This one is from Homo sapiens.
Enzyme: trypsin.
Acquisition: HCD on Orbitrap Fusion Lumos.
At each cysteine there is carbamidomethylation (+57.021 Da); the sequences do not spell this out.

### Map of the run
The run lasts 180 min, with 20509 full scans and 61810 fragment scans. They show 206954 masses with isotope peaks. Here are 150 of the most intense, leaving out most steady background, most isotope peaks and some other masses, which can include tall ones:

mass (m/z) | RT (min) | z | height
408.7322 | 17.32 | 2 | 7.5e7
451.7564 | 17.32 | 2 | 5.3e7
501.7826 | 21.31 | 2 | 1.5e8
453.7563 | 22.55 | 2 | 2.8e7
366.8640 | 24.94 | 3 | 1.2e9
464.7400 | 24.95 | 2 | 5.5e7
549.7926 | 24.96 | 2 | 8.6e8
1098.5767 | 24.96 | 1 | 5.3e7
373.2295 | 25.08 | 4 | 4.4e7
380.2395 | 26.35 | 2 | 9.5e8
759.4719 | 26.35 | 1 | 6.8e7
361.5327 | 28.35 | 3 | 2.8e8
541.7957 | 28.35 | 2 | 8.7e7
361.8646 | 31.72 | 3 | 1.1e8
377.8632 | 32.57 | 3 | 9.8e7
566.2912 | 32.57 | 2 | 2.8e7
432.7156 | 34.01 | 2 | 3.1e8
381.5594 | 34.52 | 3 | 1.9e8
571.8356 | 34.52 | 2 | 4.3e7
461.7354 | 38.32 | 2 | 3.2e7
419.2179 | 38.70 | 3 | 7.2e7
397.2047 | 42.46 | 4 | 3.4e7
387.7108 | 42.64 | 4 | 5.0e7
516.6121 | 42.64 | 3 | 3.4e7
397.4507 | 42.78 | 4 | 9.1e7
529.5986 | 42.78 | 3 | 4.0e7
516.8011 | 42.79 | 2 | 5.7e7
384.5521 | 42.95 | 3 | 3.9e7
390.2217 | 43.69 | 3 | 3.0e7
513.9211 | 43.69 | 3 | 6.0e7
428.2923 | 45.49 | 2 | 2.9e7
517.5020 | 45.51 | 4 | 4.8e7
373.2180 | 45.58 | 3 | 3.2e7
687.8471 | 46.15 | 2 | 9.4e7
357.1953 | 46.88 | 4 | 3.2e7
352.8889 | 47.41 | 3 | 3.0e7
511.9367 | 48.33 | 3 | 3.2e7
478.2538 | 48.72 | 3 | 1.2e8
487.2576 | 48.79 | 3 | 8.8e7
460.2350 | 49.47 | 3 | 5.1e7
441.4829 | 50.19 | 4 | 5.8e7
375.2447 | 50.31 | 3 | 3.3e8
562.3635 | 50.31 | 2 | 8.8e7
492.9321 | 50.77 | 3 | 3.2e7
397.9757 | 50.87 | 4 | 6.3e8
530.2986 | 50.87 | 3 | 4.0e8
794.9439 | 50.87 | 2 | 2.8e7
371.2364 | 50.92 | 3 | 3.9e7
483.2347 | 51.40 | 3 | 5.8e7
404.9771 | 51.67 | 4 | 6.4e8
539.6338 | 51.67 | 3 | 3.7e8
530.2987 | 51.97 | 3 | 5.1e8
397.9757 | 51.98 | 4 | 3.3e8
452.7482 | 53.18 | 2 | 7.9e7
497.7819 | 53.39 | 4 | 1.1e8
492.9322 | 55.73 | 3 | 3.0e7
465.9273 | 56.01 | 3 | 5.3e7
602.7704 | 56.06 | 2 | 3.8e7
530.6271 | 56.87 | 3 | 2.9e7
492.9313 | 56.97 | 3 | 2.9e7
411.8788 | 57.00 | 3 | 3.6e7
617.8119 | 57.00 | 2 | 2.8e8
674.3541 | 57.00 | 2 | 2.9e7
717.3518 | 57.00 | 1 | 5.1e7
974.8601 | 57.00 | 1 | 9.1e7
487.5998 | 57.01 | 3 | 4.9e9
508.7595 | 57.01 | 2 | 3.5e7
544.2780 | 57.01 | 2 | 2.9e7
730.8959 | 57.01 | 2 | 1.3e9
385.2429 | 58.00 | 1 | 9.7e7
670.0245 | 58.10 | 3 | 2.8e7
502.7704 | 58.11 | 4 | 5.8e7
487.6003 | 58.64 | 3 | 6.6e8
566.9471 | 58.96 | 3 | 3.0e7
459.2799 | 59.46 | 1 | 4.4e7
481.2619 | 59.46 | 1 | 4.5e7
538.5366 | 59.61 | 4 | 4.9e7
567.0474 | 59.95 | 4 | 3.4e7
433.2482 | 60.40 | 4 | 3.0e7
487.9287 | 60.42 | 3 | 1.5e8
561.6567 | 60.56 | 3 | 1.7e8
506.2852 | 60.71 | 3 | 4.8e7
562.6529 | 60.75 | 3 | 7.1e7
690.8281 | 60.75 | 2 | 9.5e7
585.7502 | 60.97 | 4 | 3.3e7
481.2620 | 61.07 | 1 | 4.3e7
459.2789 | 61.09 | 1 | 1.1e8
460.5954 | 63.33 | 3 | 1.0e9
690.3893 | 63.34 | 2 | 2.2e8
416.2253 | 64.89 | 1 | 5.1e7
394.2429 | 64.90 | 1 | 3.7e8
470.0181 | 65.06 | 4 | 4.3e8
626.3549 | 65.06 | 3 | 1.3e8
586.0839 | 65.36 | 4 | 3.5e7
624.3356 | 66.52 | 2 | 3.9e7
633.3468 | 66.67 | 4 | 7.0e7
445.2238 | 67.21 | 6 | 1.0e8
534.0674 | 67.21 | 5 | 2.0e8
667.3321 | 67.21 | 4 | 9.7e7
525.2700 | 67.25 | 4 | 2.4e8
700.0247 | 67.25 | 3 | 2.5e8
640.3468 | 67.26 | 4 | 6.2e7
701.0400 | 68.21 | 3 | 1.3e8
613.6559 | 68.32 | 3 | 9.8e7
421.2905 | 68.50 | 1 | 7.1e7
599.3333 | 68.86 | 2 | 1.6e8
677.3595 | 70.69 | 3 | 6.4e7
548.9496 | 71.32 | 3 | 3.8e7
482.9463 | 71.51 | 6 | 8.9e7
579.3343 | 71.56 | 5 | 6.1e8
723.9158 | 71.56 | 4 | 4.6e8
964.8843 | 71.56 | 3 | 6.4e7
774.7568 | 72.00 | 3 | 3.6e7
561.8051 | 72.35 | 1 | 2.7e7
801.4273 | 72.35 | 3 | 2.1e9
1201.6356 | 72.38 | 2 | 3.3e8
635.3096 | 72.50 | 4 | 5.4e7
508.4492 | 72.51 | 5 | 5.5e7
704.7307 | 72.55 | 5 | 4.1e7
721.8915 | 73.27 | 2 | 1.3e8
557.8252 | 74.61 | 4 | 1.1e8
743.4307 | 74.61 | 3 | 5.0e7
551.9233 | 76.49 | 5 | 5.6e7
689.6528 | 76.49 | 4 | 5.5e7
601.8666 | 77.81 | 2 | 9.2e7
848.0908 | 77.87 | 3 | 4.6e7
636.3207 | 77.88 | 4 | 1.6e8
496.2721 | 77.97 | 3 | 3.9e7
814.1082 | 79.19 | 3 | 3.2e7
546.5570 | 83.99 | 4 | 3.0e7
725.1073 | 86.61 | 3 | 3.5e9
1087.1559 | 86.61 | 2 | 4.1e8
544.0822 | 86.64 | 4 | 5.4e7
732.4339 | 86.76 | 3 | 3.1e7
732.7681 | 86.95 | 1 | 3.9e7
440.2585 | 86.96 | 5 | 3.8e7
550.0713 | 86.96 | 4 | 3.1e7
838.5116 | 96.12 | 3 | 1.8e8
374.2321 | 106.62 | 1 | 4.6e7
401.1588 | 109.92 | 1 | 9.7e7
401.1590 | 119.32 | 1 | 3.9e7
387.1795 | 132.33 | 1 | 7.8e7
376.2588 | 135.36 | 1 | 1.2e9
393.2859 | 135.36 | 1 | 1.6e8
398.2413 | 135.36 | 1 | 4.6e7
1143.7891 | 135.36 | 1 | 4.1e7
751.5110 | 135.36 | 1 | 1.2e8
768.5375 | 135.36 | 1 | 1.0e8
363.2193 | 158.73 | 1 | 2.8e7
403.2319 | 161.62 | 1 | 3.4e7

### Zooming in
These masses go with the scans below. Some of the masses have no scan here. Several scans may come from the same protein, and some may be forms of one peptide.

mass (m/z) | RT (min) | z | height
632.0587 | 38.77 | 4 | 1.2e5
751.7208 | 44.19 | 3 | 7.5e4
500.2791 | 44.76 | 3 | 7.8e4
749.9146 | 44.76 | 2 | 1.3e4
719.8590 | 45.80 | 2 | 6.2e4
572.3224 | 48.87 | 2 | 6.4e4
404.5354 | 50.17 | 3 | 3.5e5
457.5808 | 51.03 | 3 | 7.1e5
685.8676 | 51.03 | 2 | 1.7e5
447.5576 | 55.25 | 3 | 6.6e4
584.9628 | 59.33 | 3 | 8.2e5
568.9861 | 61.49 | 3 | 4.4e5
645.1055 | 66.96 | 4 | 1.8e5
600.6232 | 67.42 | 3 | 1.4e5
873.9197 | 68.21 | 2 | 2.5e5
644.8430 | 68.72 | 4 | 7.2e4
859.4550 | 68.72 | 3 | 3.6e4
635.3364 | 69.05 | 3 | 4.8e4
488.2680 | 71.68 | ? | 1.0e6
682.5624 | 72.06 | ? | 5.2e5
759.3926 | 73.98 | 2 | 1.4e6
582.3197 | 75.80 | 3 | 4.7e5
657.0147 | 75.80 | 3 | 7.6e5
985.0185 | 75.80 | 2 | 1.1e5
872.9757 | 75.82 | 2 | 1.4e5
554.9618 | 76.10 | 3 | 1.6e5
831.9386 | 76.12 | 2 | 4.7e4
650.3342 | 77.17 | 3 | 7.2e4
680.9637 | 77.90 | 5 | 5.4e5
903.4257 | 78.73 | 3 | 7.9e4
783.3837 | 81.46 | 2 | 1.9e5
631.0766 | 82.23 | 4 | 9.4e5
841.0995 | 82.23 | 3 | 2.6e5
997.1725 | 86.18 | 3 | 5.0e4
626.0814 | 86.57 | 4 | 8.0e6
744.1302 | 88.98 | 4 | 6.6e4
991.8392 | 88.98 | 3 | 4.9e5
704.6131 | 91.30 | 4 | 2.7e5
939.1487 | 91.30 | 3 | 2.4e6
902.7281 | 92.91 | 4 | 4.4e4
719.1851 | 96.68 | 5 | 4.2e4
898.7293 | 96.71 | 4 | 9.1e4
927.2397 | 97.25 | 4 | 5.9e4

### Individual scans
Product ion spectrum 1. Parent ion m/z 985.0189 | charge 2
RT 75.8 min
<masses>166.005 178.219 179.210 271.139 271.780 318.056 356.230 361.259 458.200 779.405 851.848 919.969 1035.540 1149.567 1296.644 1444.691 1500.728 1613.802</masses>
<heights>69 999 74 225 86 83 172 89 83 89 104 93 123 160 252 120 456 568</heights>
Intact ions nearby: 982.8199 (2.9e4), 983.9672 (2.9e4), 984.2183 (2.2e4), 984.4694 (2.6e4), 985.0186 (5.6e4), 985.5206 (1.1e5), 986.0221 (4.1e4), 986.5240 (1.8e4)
Call: LK(gg)IGFFNQQYAEQLR
Probability: 0.90
Marked peaks: y6+ (779.405), y9+ (1149.567), y10+ (1296.644), y12+ (1500.728), y13+ (1613.802), b2+ (356.230), y14-NH3++ (919.969)

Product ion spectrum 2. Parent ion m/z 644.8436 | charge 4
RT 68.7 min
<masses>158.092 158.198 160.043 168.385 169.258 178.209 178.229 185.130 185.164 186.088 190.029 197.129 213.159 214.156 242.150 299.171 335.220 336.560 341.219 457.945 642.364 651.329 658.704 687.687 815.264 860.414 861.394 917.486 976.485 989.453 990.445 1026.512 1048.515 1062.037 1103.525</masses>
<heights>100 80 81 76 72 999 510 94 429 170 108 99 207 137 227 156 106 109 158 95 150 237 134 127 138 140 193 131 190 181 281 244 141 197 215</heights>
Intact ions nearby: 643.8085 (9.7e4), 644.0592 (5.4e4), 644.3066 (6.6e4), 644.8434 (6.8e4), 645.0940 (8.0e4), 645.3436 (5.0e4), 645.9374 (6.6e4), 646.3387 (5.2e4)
Call: VIQIATSSSTAK(gg)NLMQFHTVGTK
Probability: 0.90
Marked peaks: y6+ (642.364), y8+ (917.486), y9+ (1048.515), y18++ (1026.512), y19++ (1062.037), b2+ (213.159), b3+ (341.219), a2+ (185.164)

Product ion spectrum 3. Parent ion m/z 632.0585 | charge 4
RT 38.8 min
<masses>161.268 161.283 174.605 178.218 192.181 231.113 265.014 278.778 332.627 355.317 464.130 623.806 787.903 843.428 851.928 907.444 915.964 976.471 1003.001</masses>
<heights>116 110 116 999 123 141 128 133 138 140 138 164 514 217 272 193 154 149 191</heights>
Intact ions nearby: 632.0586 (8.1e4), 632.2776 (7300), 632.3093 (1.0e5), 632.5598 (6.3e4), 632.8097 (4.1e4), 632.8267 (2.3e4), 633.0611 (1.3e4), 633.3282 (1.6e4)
Call: QFSSASSQQGQEEKEEDLKK(gg)K
Probability: 0.20
Other candidates: QFSSASSQQGQEEKEEDLK(gg)KK - 0.20; QFSSASSQQGQEEK(gg)EEDLKKK - 0.10; QFSSASSQQGQEEKEEDLKKK(gg) - 0.05
These differ only in where the modification sits.
Marked peaks (top candidate): y12++ (787.903), y13++ (851.928), y14++ (915.964), y16++ (1003.001), y13-NH3++ (843.428), y14-NH3++ (907.444)

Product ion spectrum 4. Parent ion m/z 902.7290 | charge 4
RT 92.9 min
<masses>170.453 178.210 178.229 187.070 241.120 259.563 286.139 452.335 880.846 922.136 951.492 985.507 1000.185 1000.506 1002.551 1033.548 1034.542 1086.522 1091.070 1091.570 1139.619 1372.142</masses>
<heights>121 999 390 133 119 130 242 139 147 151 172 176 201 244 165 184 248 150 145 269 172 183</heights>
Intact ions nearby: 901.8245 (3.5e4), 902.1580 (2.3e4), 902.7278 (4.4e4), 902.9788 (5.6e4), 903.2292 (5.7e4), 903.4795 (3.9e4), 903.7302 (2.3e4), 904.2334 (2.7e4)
Call: DAVLLVFANKQDLPNAM(ox)NAAEITDK(gg)LGLHSLR
Probability: 0.45
Other candidates: DAVLLVFANK(gg)QDLPNAM(ox)NAAEITDKLGLHSLR - 0.15
These differ only in where the modification sits.
Marked peaks (top candidate): y17++ (985.507), y19++ (1091.070), b2+ (187.070), b3+ (286.139), y19++ M+1 (1091.570)

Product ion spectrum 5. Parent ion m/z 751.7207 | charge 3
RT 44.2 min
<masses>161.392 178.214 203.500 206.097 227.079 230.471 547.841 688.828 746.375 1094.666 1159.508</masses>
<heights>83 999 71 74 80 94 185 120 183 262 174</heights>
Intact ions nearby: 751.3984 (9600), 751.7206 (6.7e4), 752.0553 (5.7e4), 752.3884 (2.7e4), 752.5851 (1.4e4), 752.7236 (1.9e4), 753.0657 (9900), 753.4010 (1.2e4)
Call: KNQDEESQEAPELLK(gg)RPK
Probability: 0.50
Other candidates: KNQDEESQEAPELLKRPK(gg) - 0.10
These differ only in where the modification sits.
Marked peaks (top candidate): y8+ (1094.666), y8++ (547.841), b10+ (1159.508)

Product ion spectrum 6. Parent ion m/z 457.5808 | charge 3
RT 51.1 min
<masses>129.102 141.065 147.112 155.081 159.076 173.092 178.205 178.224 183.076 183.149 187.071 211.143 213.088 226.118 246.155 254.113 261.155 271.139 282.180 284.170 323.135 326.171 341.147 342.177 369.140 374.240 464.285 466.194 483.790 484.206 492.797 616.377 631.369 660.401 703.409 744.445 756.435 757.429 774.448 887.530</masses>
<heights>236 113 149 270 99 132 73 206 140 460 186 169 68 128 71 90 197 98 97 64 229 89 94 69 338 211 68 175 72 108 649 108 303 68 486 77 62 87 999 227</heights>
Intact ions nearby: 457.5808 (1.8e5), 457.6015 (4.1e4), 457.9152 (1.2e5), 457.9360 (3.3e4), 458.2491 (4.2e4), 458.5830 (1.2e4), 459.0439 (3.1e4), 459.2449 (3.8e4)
Call: EAADPLASK(gg)LNK
Probability: 0.99
Marked peaks: y1+ (147.112), y2+ (261.155), y3+ (374.240), y4+ (616.377), y5+ (703.409), y6+ (774.448), y7+ (887.530), y8++ (492.797), b5+ (484.206), y1-H2O+ (129.102), y6-H2O+ (756.435), y8-H2O++ (483.790), b2-H2O+ (183.076), b3-H2O+ (254.113), b4-H2O+ (369.140), b5-H2O+ (466.194), a2+ (173.092), AS-H2O internal (141.065), AS internal (159.076), PL-CO internal (183.149), AD internal (187.071), PL internal (211.143), DP internal (213.088), PLA internal (282.180), DPL internal (326.171)

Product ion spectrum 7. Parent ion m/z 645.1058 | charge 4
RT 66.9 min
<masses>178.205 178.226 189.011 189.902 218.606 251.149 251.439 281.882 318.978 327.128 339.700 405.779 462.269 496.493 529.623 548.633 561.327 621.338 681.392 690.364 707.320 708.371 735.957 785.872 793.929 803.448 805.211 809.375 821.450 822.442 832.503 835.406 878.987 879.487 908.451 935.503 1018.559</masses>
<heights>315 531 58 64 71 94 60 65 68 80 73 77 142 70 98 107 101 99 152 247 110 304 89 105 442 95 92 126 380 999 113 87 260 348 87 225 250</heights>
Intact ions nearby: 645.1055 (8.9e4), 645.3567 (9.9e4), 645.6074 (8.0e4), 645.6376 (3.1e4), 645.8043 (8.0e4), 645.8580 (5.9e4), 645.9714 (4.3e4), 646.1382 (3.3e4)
Call: HLVGVDSLIGPETQIGEK(gg)SSIKR
Probability: 0.50
Other candidates: HLVGVDSLIGPETQIGEKSSIK(gg)R - 0.40
These differ only in where the modification sits.
Marked peaks (top candidate): y6+ (832.503), y8+ (1018.559), y13++ (793.929), y13+++ (529.623), y14++ (822.442), y14+++ (548.633), y15++ (878.987), b2+ (251.149), b6+ (621.338), b7+ (708.371), b8+ (821.450), b7-H2O+ (690.364), b8-H2O+ (803.448), y15++ M+1 (879.487)

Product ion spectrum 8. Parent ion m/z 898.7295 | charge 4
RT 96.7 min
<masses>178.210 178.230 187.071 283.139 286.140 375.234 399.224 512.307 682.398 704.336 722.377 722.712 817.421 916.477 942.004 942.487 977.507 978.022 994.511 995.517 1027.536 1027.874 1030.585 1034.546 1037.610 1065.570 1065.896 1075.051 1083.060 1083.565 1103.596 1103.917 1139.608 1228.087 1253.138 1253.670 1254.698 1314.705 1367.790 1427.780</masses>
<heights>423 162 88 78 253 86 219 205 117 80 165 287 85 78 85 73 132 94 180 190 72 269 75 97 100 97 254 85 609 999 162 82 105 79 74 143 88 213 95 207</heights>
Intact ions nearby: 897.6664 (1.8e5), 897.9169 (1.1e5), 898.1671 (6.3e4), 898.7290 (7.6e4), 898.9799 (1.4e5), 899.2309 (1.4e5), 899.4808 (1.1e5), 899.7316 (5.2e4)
Call: DAVLLVFANKQDLPNAMNAAEITDK(gg)LGLHSLR
Probability: 0.90
Marked peaks: y3+ (375.234), y6+ (682.398), y8+ (1037.610), y16++ (942.004), y17++ (977.507), y18++ (1034.546), y19++ (1083.060), y19+++ (722.377), y20++ (1139.608), y26+++ (994.511), b2+ (187.071), b3+ (286.140), b4+ (399.224), b5+ (512.307), b12+ (1314.705), b13+ (1427.780), b18++ (978.022), b28+++ (1027.536), PNA internal (283.139), y19+++ M+1 (722.712), y19++ M+1 (1083.565)

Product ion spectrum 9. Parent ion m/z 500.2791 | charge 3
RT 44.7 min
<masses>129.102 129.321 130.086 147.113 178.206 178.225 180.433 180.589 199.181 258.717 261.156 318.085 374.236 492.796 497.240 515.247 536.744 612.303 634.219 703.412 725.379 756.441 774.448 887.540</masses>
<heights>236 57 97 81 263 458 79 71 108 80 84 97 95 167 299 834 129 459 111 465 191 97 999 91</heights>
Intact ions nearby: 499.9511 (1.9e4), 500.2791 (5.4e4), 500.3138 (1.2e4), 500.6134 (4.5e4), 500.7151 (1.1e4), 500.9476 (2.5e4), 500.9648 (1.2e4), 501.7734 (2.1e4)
Compared with scan 6, the neutral mass is about 128.09 Da heavier. The peaks in common include scan 6's y1+, y2+, y3+, y5+, y6+, y7+ and y8++. Moved by the same mass: that scan's b5+ to 612.303 (b6+ here).
Call: KEAADPLASK(gg)LNK
Probability: 0.99
Marked peaks: y1+ (147.113), y2+ (261.156), y3+ (374.236), y5+ (703.412), y6+ (774.448), y7+ (887.540), y8++ (492.796), b5+ (515.247), b6+ (612.303), b7+ (725.379), y1-H2O+ (129.102), y1-NH3+ (130.086), y6-H2O+ (756.441), b5-H2O+ (497.240)

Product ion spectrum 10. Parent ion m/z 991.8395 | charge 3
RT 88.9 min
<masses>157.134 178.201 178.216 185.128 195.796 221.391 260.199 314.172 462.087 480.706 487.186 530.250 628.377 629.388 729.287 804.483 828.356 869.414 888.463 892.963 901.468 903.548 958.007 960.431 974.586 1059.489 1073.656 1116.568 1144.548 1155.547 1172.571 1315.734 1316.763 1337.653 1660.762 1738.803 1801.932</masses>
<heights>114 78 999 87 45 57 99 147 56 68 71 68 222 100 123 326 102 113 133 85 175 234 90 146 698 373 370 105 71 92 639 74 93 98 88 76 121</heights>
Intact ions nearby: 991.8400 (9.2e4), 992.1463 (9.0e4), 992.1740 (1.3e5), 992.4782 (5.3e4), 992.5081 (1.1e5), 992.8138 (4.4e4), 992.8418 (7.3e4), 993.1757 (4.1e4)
Call: K(gg)GEQMNSAVLPEMENQVAVSSLSAVIK
Probability: 0.90
Marked peaks: y2+ (260.199), y8+ (804.483), y9+ (903.548), y10+ (974.586), y11+ (1073.656), y13+ (1315.734), y17+ (1801.932), y17++ (901.468), y18++ (958.007), y25++ (1337.653), b8+ (960.431), b8++ (480.706), b9+ (1059.489), b9++ (530.250), b10+ (1172.571), y17-NH3++ (892.963), b10-NH3+ (1155.547), PEME internal (487.186), PEMENQ internal (729.287)

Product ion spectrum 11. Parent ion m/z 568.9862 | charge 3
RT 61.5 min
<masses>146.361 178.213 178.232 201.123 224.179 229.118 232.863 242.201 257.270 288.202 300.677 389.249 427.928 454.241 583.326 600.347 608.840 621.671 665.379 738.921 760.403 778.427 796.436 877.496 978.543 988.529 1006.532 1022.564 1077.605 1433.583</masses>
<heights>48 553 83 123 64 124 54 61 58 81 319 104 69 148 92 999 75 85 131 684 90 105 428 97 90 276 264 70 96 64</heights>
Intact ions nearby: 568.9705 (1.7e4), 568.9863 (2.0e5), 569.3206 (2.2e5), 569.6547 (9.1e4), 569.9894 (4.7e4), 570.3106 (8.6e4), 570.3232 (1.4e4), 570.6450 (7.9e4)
Call: LDFLRPYTVPNK(gg)K
Probability: 0.70
Other candidates: LDFLRPYTVPNKK(gg) - 0.30
These differ only in where the modification sits.
Marked peaks (top candidate): y2+ (389.249), y4+ (600.347), y4++ (300.677), y9++ (608.840), y10++ (665.379), y11++ (738.921), y12++ (796.436), b2+ (229.118), b8+ (1006.532), y4-NH3+ (583.326), b8-H2O+ (988.529), a2+ (201.123), a8+ (978.543), PNK(gg) internal (454.241)

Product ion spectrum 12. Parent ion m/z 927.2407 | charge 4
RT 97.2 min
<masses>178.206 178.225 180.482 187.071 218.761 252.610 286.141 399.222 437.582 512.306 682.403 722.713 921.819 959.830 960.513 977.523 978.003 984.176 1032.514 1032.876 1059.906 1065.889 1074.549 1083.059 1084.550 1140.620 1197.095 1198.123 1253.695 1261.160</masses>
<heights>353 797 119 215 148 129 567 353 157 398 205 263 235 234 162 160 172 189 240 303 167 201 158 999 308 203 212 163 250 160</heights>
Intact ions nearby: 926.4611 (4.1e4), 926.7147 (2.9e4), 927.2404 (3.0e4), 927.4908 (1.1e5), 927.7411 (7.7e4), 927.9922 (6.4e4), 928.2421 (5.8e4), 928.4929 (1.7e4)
Call: DAVLLVFANK(gg)QDLPNAMNAAEITDK(gg)LGLHSLR
Probability: 0.35
Marked peaks: y6+ (682.403), y10+ (1253.695), y17++ (977.523), y19++ (1083.059), y21++ (1197.095), y22++ (1261.160), y23+++ (921.819), y24+++ (959.830), y26+++ (1032.514), b2+ (187.071), b3+ (286.141), b4+ (399.222), b5+ (512.306), b17++ (978.003), y19-NH3++ (1074.549)

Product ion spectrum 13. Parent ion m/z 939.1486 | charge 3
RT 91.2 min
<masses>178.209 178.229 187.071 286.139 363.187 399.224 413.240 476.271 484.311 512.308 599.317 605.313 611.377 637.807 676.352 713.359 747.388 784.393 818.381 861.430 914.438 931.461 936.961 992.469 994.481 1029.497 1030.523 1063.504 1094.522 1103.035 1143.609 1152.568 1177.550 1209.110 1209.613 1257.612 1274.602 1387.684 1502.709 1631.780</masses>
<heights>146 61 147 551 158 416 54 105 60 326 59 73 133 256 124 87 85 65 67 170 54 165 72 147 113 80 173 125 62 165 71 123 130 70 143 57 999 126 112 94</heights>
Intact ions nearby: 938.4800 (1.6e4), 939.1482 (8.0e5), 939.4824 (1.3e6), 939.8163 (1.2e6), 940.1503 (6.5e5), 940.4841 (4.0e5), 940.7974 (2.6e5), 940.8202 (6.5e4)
Against scan 8, this peptide measures about 776.46 Da lighter. Shared peaks include that scan's b2+, b3+, b4+ and b5+.
Call: DAVLLVFANK(gg)QDLPNAMNAAEITDK
Probability: 0.99
Marked peaks: y3+ (363.187), y4+ (476.271), y5+ (605.313), y6+ (676.352), y7+ (747.388), y8+ (861.430), y9+ (992.469), y10+ (1063.504), y11+ (1177.550), y12+ (1274.602), y12++ (637.807), y13+ (1387.684), y14+ (1502.709), y16++ (936.961), y18++ (1029.497), y19++ (1103.035), y20++ (1152.568), y21++ (1209.110), b2+ (187.071), b3+ (286.139), b4+ (399.224), b5+ (512.308), b6+ (611.377), y19-NH3++ (1094.522), a5+ (484.311), K(gg)QDL internal (599.317), y21++ M+1 (1209.613)

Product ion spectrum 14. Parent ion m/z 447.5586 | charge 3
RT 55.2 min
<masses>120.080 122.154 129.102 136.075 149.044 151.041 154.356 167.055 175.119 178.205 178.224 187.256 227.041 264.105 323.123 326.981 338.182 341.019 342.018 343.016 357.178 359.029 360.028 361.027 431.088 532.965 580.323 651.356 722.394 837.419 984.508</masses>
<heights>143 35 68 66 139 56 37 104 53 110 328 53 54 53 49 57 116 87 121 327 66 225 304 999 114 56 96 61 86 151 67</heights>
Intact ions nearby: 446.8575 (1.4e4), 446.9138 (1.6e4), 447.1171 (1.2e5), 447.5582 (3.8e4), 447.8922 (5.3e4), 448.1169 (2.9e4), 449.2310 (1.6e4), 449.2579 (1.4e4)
Call: NELFDAAK(gg)YR
Probability: 0.99
Marked peaks: y1+ (175.119), y2+ (338.182), y3+ (580.323), y4+ (651.356), y5+ (722.394), y6+ (837.419), b3+ (357.178), imm. F (120.080), imm. Y (136.075)

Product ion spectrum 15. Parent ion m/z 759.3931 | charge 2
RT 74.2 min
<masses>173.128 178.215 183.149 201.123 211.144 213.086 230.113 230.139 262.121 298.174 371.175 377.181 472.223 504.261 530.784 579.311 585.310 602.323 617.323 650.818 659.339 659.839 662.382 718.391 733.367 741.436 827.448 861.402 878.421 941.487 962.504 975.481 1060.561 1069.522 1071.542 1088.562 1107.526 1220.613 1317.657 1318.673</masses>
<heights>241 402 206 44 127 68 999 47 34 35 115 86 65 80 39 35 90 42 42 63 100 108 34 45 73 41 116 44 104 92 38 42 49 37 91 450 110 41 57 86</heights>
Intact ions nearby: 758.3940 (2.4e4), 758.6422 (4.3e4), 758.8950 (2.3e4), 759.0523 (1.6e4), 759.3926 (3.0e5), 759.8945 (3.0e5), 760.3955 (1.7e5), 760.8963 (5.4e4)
Call: no peptide assigned

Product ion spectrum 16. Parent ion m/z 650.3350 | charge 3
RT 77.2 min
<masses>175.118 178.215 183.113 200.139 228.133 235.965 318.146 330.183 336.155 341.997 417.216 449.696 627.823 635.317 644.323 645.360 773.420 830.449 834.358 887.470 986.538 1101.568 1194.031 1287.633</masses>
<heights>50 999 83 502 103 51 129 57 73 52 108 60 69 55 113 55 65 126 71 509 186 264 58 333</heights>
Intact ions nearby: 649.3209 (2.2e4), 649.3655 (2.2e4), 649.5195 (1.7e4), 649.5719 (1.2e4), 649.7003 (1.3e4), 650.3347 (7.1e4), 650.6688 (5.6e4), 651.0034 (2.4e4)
Call: NISFTVWDVGGQDK(gg)IR
Probability: 0.99
Marked peaks: y1+ (175.118), y4+ (645.360), y5+ (773.420), y6+ (830.449), y7+ (887.470), y8+ (986.538), y9+ (1101.568), y10+ (1287.633), y10++ (644.323), b2+ (228.133), y10-H2O++ (635.317), a2+ (200.139), SFT-H2O internal (318.146), SFT internal (336.155)

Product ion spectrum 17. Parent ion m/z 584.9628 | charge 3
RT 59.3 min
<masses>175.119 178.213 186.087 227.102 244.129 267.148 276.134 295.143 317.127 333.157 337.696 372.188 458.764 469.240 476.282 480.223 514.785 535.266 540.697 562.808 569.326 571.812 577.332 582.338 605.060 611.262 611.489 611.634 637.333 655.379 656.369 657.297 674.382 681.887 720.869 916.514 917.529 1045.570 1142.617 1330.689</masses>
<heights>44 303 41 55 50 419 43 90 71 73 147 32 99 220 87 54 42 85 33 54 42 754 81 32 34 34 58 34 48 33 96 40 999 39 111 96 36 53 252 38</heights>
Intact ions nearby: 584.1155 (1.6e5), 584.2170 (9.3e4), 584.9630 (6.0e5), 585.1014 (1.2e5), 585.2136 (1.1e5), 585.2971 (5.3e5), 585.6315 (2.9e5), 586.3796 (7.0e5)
Call: FFQGMPEK(gg)PTTTVR
Probability: 0.99
Marked peaks: y1+ (175.119), y4+ (476.282), y5+ (577.332), y6+ (674.382), y6++ (337.696), y7+ (916.514), y7++ (458.764), y8+ (1045.570), y9+ (1142.617), y9++ (571.812), y10++ (637.333), y11+ (1330.689), b2+ (295.143), b4+ (480.223), b5+ (611.262), y6-H2O+ (656.369), y9-H2O++ (562.808), y12-H2O++ (720.869), a2+ (267.148), QG internal (186.087), PE internal (227.102), FQ internal (276.134), QGM internal (317.127), FQG internal (333.157), EK(gg) internal (372.188), PEK(gg) internal (469.240)

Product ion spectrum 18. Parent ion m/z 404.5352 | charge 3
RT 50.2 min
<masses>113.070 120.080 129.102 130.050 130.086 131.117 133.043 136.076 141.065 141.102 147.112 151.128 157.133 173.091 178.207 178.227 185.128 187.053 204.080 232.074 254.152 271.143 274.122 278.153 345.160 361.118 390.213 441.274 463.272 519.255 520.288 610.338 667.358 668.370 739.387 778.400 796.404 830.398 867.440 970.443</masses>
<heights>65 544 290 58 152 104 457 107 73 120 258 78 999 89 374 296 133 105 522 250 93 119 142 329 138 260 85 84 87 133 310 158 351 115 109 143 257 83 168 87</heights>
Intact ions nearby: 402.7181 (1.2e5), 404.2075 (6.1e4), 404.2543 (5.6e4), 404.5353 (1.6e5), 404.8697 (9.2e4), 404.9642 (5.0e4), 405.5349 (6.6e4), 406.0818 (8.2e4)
Call: ALCAEFK(gg)MK
Probability: 0.99
Marked peaks: y1+ (147.112), y2+ (278.153), y3+ (520.288), y4+ (667.358), y5+ (796.404), y6+ (867.440), b2+ (185.128), b3+ (345.160), y1-H2O+ (129.102), y1-NH3+ (130.086), a2+ (157.133), CA-CO internal (204.080), CA internal (232.074), LC internal (274.122), CAE internal (361.118), FK(gg) internal (390.213), EFK(gg) internal (519.255), imm. F (120.080), imm. C(cam) (133.043)

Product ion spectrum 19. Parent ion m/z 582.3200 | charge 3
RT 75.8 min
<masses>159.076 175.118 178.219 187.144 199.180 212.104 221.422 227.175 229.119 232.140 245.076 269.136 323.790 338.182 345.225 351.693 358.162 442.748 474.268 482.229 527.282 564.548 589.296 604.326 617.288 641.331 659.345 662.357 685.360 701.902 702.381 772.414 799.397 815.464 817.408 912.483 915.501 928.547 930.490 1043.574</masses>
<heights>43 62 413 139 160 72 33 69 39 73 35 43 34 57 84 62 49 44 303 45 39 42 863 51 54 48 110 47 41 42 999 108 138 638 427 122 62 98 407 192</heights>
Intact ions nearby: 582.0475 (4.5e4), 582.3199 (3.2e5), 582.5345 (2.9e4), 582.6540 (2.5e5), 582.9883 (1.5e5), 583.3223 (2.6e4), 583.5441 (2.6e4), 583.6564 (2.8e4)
Call: SATK(gg)DSLIIIDELGR
Probability: 0.99
Marked peaks: y1+ (175.118), y2+ (232.140), y3+ (345.225), y4+ (474.268), y5+ (589.296), y6+ (702.381), y6++ (351.693), y7+ (815.464), y8+ (928.547), b2+ (159.076), b5+ (617.288), b7+ (817.408), b8+ (930.490), b9+ (1043.574), b7-H2O+ (799.397), b8-H2O+ (912.483), LI-CO internal (199.180), LI internal (227.175), ID internal (229.119), DE internal (245.076), IDE internal (358.162)

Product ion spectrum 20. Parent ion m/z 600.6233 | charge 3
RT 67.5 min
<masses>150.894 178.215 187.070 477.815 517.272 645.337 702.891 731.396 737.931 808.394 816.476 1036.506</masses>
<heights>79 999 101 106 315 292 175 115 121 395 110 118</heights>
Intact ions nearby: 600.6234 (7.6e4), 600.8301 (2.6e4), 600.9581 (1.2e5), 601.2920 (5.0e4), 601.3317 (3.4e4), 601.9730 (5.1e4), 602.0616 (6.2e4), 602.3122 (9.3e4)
Call: ADFSTK(gg)DIYQDLNR
Probability: 0.90
Marked peaks: y4+ (517.272), y5+ (645.337), y6+ (808.394), y8+ (1036.506), b2+ (187.070)

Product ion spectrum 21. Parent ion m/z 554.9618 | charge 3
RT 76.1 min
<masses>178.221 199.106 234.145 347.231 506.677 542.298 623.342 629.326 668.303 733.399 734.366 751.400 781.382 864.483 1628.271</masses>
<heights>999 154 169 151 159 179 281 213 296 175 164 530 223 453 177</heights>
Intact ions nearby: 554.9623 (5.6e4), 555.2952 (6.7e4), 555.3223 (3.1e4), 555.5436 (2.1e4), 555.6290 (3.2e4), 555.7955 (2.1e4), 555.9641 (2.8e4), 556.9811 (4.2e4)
Call: EQGEK(gg)IIQEFLSK
Probability: 0.90
Marked peaks: y2+ (234.145), y3+ (347.231), y5+ (623.342), y6+ (751.400), y7+ (864.483), y6-NH3+ (734.366), b5-H2O+ (668.303), b6-H2O+ (781.382), GEK(gg)I internal (542.298)

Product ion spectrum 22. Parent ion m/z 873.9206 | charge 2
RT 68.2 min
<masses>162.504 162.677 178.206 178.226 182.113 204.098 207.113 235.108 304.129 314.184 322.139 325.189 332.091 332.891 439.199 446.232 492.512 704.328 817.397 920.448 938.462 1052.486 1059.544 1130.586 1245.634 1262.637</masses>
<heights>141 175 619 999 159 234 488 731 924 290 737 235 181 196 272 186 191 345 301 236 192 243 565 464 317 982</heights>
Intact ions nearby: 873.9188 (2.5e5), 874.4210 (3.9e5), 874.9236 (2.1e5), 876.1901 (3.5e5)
Call: AYSYPLNSYELK(gg)AN
Probability: 0.99
Marked peaks: y2+ (204.098), y3+ (446.232), y7+ (938.462), y8+ (1052.486), y10+ (1262.637), b2+ (235.108), b3+ (322.139), y7-H2O+ (920.448), b3-H2O+ (304.129), a2+ (207.113), K(gg)A internal (314.184), PLN internal (325.189), PLNSYE internal (704.328)

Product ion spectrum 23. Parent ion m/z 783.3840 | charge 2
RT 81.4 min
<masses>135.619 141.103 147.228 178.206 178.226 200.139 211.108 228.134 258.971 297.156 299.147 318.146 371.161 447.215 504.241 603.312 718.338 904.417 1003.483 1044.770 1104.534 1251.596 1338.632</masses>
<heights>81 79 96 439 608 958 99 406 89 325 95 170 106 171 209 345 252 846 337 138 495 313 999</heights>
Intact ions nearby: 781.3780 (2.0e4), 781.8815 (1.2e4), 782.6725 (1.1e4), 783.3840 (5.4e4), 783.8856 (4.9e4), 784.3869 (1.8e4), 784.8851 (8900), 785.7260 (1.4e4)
Against scan 16, the neutral mass is about 383.23 Da lighter. Shared peaks include scan 16's b2+. Moved by the same mass: that scan's y6+ to 447.215 (y4+ here), y7+ to 504.241 (y5+ here), y8+ to 603.312 (y6+ here), y9+ to 718.338 (y7+ here), y10+ to 904.417 (y8+ here).
Call: NISFTVWDVGGQDK
Probability: 0.99
Marked peaks: y4+ (447.215), y5+ (504.241), y6+ (603.312), y7+ (718.338), y8+ (904.417), y9+ (1003.483), y10+ (1104.534), y11+ (1251.596), y12+ (1338.632), b2+ (228.134), b2-NH3+ (211.108), b3-H2O+ (297.156), a2+ (200.139)

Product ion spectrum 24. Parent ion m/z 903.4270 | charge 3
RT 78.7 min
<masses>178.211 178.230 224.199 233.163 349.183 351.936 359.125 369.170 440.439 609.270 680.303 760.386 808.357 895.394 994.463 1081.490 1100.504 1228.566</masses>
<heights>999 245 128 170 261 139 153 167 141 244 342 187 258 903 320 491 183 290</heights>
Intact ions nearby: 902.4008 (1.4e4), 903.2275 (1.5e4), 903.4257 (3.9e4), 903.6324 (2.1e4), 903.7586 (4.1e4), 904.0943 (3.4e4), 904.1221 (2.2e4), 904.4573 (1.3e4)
Call: (pyro)-QVASLK(gg)AANAAENDFSVSQAEMSSR
Probability: 0.90
Marked peaks: y3+ (349.183), y5+ (609.270), y6+ (680.303), y7+ (808.357), y8+ (895.394), y9+ (994.463), y10+ (1081.490), y11+ (1228.566), b4+ (369.170)

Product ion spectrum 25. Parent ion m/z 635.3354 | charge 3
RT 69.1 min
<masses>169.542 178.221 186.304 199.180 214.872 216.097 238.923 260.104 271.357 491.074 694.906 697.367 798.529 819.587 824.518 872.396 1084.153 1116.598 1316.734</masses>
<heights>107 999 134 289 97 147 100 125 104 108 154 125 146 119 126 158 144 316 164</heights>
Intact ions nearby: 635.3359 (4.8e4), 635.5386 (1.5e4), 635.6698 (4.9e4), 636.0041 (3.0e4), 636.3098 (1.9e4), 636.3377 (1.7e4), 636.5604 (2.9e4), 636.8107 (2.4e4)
Call: SQGMALSLGDK(gg)INLSQK
Probability: 0.45
Other candidates: SQGMALSLGDKINLSQK(gg) - 0.15
These differ only in where the modification sits.
Marked peaks (top candidate): y9+ (1116.598), y11+ (1316.734), b2+ (216.097)

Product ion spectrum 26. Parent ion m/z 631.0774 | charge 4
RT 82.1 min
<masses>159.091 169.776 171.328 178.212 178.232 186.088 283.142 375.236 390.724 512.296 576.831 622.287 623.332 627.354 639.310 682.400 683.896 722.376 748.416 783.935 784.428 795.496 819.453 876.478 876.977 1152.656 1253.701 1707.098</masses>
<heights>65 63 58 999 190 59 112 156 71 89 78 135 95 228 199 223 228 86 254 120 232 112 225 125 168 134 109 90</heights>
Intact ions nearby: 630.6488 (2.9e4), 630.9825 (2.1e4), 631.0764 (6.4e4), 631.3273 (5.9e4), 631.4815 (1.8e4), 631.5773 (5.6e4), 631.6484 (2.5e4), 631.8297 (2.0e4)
Against scan 8, the neutral mass is about 1070.61 Da lighter. Shared peaks include scan 8's y3+, y6+ and y19+++.
Call: QDLPNAMNAAEITDK(gg)LGLHSLR
Probability: 0.99
Marked peaks: y3+ (375.236), y4+ (512.296), y6+ (682.400), y9+ (1152.656), y9++ (576.831), y10+ (1253.701), y10++ (627.354), y11++ (683.896), y12++ (748.416), y13++ (783.935), y14++ (819.453), y15++ (876.478), y19+++ (722.376), b6+ (639.310), b6-NH3+ (622.287), NA internal (186.088), PNA internal (283.142), y15++ M+1 (876.977)

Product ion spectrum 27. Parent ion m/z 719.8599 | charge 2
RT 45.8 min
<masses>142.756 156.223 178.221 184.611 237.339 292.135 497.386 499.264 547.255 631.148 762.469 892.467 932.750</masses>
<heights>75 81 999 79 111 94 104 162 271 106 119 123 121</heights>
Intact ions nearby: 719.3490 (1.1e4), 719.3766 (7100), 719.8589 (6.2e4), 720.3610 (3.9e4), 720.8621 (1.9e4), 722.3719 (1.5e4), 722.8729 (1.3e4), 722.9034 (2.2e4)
Call: K(gg)QQPPAQPGTCI
Probability: 0.90
Marked peaks: y2+ (292.135), y5+ (547.255), b3+ (499.264), b7+ (892.467)

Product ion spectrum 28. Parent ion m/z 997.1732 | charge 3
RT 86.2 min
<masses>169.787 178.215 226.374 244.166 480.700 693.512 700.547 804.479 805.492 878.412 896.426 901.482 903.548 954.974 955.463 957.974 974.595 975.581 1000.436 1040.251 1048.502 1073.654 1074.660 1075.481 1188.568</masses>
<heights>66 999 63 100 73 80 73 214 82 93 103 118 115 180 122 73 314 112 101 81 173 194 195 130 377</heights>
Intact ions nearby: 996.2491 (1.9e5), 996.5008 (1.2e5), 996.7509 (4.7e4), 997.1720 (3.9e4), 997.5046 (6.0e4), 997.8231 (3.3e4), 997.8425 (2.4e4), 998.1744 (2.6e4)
Compared with scan 10, the neutral mass is about 16.00 Da heavier. Shared peaks include that scan's y8+, y9+, y10+, y11+ and y17++. Shifted by that mass: scan 10's b9+ to 1075.481, b10+ to 1188.568.
Call: K(gg)GEQM(ox)NSAVLPEMENQVAVSSLSAVIK
Probability: 0.60
Marked peaks: y8+ (804.479), y9+ (903.548), y10+ (974.595), y11+ (1073.654), y17++ (901.482), b9+ (1075.481), b10+ (1188.568), y11+ M+1 (1074.660)

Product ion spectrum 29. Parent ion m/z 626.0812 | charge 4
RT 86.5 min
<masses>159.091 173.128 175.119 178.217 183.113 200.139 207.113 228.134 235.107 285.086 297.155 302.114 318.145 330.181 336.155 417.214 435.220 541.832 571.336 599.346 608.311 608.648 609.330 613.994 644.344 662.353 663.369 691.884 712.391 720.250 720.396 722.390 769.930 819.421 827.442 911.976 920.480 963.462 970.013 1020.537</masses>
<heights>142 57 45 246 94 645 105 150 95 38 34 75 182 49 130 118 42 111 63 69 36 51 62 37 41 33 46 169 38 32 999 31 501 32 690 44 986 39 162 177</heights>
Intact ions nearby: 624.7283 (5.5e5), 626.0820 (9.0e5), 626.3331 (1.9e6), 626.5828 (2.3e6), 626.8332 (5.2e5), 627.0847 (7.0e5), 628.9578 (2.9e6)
Compared with scan 16, the neutral mass is about 552.31 Da heavier. Shared peaks include that scan's b2+ and y1+. Shifted by that mass, divided by the ion's charge: that scan's y10++ to 920.480 (y14++ here).
Call: NISFTVWDVGGQDK(gg)IRPLWR
Probability: 0.99
Marked peaks: y1+ (175.119), y4+ (571.336), y7++ (541.832), y8++ (599.346), y9++ (663.369), y10++ (691.884), y11++ (720.396), y12++ (769.930), y13++ (827.442), y14++ (920.480), y14+++ (613.994), y15++ (970.013), y16++ (1020.537), b2+ (228.134), b6+ (662.353), b8+ (963.462), y14-NH3++ (911.976), b3-H2O+ (297.155), b6-H2O+ (644.344), a2+ (200.139), SF-CO internal (207.113), SF internal (235.107), WD internal (302.114), SFT-H2O internal (318.145), SFT internal (336.155), SFTV internal (435.220), imm. W (159.091)

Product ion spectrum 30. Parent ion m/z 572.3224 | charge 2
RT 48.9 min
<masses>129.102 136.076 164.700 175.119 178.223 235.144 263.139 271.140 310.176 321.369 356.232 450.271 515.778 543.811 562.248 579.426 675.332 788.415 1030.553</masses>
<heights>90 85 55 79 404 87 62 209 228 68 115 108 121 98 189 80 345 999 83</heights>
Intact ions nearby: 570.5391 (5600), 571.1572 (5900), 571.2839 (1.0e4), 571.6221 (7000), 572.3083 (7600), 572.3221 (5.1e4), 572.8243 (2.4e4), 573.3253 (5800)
Call: LK(gg)LLEEER
Probability: 0.99
Marked peaks: y1+ (175.119), y4+ (562.248), y5+ (675.332), y6+ (788.415), y7+ (1030.553), y7++ (515.778), b2+ (356.232)

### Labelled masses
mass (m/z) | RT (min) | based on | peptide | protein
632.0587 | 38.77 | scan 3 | QFSSASSQQGQEEKEEDLKK(gg)K (only a guess) | EIF2B3, if the peptide is right
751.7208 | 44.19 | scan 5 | KNQDEESQEAPELLK(gg)RPK (uncertain) | ABCF1, if the peptide is right
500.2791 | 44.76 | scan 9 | KEAADPLASK(gg)LNK | COPB1
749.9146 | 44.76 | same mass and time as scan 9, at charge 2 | KEAADPLASK(gg)LNK | COPB1
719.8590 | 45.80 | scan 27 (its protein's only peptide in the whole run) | K(gg)QQPPAQPGTCI | ATRN (rests on one peptide)
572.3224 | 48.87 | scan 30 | LK(gg)LLEEER | ABCF1
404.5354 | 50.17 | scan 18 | ALCAEFK(gg)MK | EIF2B3
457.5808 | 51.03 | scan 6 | EAADPLASK(gg)LNK | COPB1
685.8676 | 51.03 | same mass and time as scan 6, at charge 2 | EAADPLASK(gg)LNK | COPB1
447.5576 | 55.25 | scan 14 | NELFDAAK(gg)YR | DHX30
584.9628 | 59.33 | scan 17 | FFQGMPEK(gg)PTTTVR | MSH2
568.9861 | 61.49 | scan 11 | LDFLRPYTVPNK(gg)K (site uncertain) | PSMB7
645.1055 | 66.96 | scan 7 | HLVGVDSLIGPETQIGEK(gg)SSIKR (site uncertain) | EIF2B3
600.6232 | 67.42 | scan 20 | ADFSTK(gg)DIYQDLNR | MSH2
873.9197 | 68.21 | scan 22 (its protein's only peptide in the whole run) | AYSYPLNSYELK(gg)AN | TMEM39A (rests on one peptide)
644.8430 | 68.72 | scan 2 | VIQIATSSSTAK(gg)NLMQFHTVGTK | DHX30
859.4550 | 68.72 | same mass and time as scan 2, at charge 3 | VIQIATSSSTAK(gg)NLMQFHTVGTK | DHX30
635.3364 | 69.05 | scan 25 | SQGMALSLGDK(gg)INLSQK (only a guess) | COPB1, if the peptide is right
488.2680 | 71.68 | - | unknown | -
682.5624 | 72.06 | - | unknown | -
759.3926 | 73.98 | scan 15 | unknown | -
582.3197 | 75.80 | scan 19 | SATK(gg)DSLIIIDELGR | MSH2
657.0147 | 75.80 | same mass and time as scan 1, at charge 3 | LK(gg)IGFFNQQYAEQLR | ABCF1
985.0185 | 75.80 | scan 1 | LK(gg)IGFFNQQYAEQLR | ABCF1
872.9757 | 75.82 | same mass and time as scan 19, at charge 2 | SATK(gg)DSLIIIDELGR | MSH2
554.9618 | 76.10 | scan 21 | EQGEK(gg)IIQEFLSK | MSH2
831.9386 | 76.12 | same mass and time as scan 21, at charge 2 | EQGEK(gg)IIQEFLSK | MSH2
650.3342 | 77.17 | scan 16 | NISFTVWDVGGQDK(gg)IR | ARF1 (or a close relative)
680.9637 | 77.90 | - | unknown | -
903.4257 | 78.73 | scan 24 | (pyro)-QVASLK(gg)AANAAENDFSVSQAEMSSR | ABCF1
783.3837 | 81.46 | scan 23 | NISFTVWDVGGQDK | ARF1 (or a close relative)
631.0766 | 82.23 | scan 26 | QDLPNAMNAAEITDK(gg)LGLHSLR | ARF1 (or a close relative)
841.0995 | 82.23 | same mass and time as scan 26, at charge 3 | QDLPNAMNAAEITDK(gg)LGLHSLR | ARF1 (or a close relative)
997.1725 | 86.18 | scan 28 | K(gg)GEQM(ox)NSAVLPEMENQVAVSSLSAVIK (uncertain) | MSH2, if the peptide is right
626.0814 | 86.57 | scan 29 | NISFTVWDVGGQDK(gg)IRPLWR | ARF1 (or a close relative)
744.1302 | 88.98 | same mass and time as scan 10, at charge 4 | K(gg)GEQMNSAVLPEMENQVAVSSLSAVIK | MSH2
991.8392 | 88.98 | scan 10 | K(gg)GEQMNSAVLPEMENQVAVSSLSAVIK | MSH2
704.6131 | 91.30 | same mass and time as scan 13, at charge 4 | DAVLLVFANK(gg)QDLPNAMNAAEITDK | ARF1 (or a close relative)
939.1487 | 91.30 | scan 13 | DAVLLVFANK(gg)QDLPNAMNAAEITDK | ARF1 (or a close relative)
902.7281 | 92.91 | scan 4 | DAVLLVFANKQDLPNAM(ox)NAAEITDK(gg)LGLHSLR (only a guess) | ARF1 (or a close relative), if the peptide is right
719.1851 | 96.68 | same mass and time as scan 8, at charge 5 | DAVLLVFANKQDLPNAMNAAEITDK(gg)LGLHSLR | ARF1 (or a close relative)
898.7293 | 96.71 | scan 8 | DAVLLVFANKQDLPNAMNAAEITDK(gg)LGLHSLR | ARF1 (or a close relative)
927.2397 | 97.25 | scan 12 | DAVLLVFANK(gg)QDLPNAMNAAEITDK(gg)LGLHSLR (only a guess) | ARF1 (or a close relative), if the peptide is right

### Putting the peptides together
- Scans 1, 24 and 30: 3 peptides of ATP-binding cassette sub-family F member 1 (ABCF1, Q8NE71). These scans cover residues 270-294, 388-395 and 688-702 of its 845 residues. Scan 5 may belong here too.
- Scans 2 and 14: 2 peptides of ATP-dependent RNA helicase DHX30 (DHX30, Q7L2E3). These scans cover residues 131-140 and 252-274 of its 1194 residues.
- Scans 6 and 9: 2 peptides of Coatomer subunit beta (COPB1, P53618). These scans cover residues 703-715 of its 953 residues. Scan 25 may belong here too.
- Scans 7 and 18: 2 peptides of Translation initiation factor eIF2B subunit gamma (EIF2B3, Q9NR50). These scans cover residues 62-70 and 350-372 of its 452 residues. Scan 3 may belong here too.
- Scans 8, 13, 16, 23, 26 and 29: 6 peptides of ADP-ribosylation factor 1 (ARF1, P84077). These scans cover residues 60-79 and 118-149 of its 181 residues. Each could also come from a close relative. Scans 4 and 12 may belong here too.
- Scans 10, 17, 19, 20 and 21: 5 peptides of DNA mismatch repair protein Msh2 (MSH2, P43246). These scans cover residues 22-35, 230-243, 249-275, 738-752 and 878-890 of its 934 residues. Scan 28 may belong here too.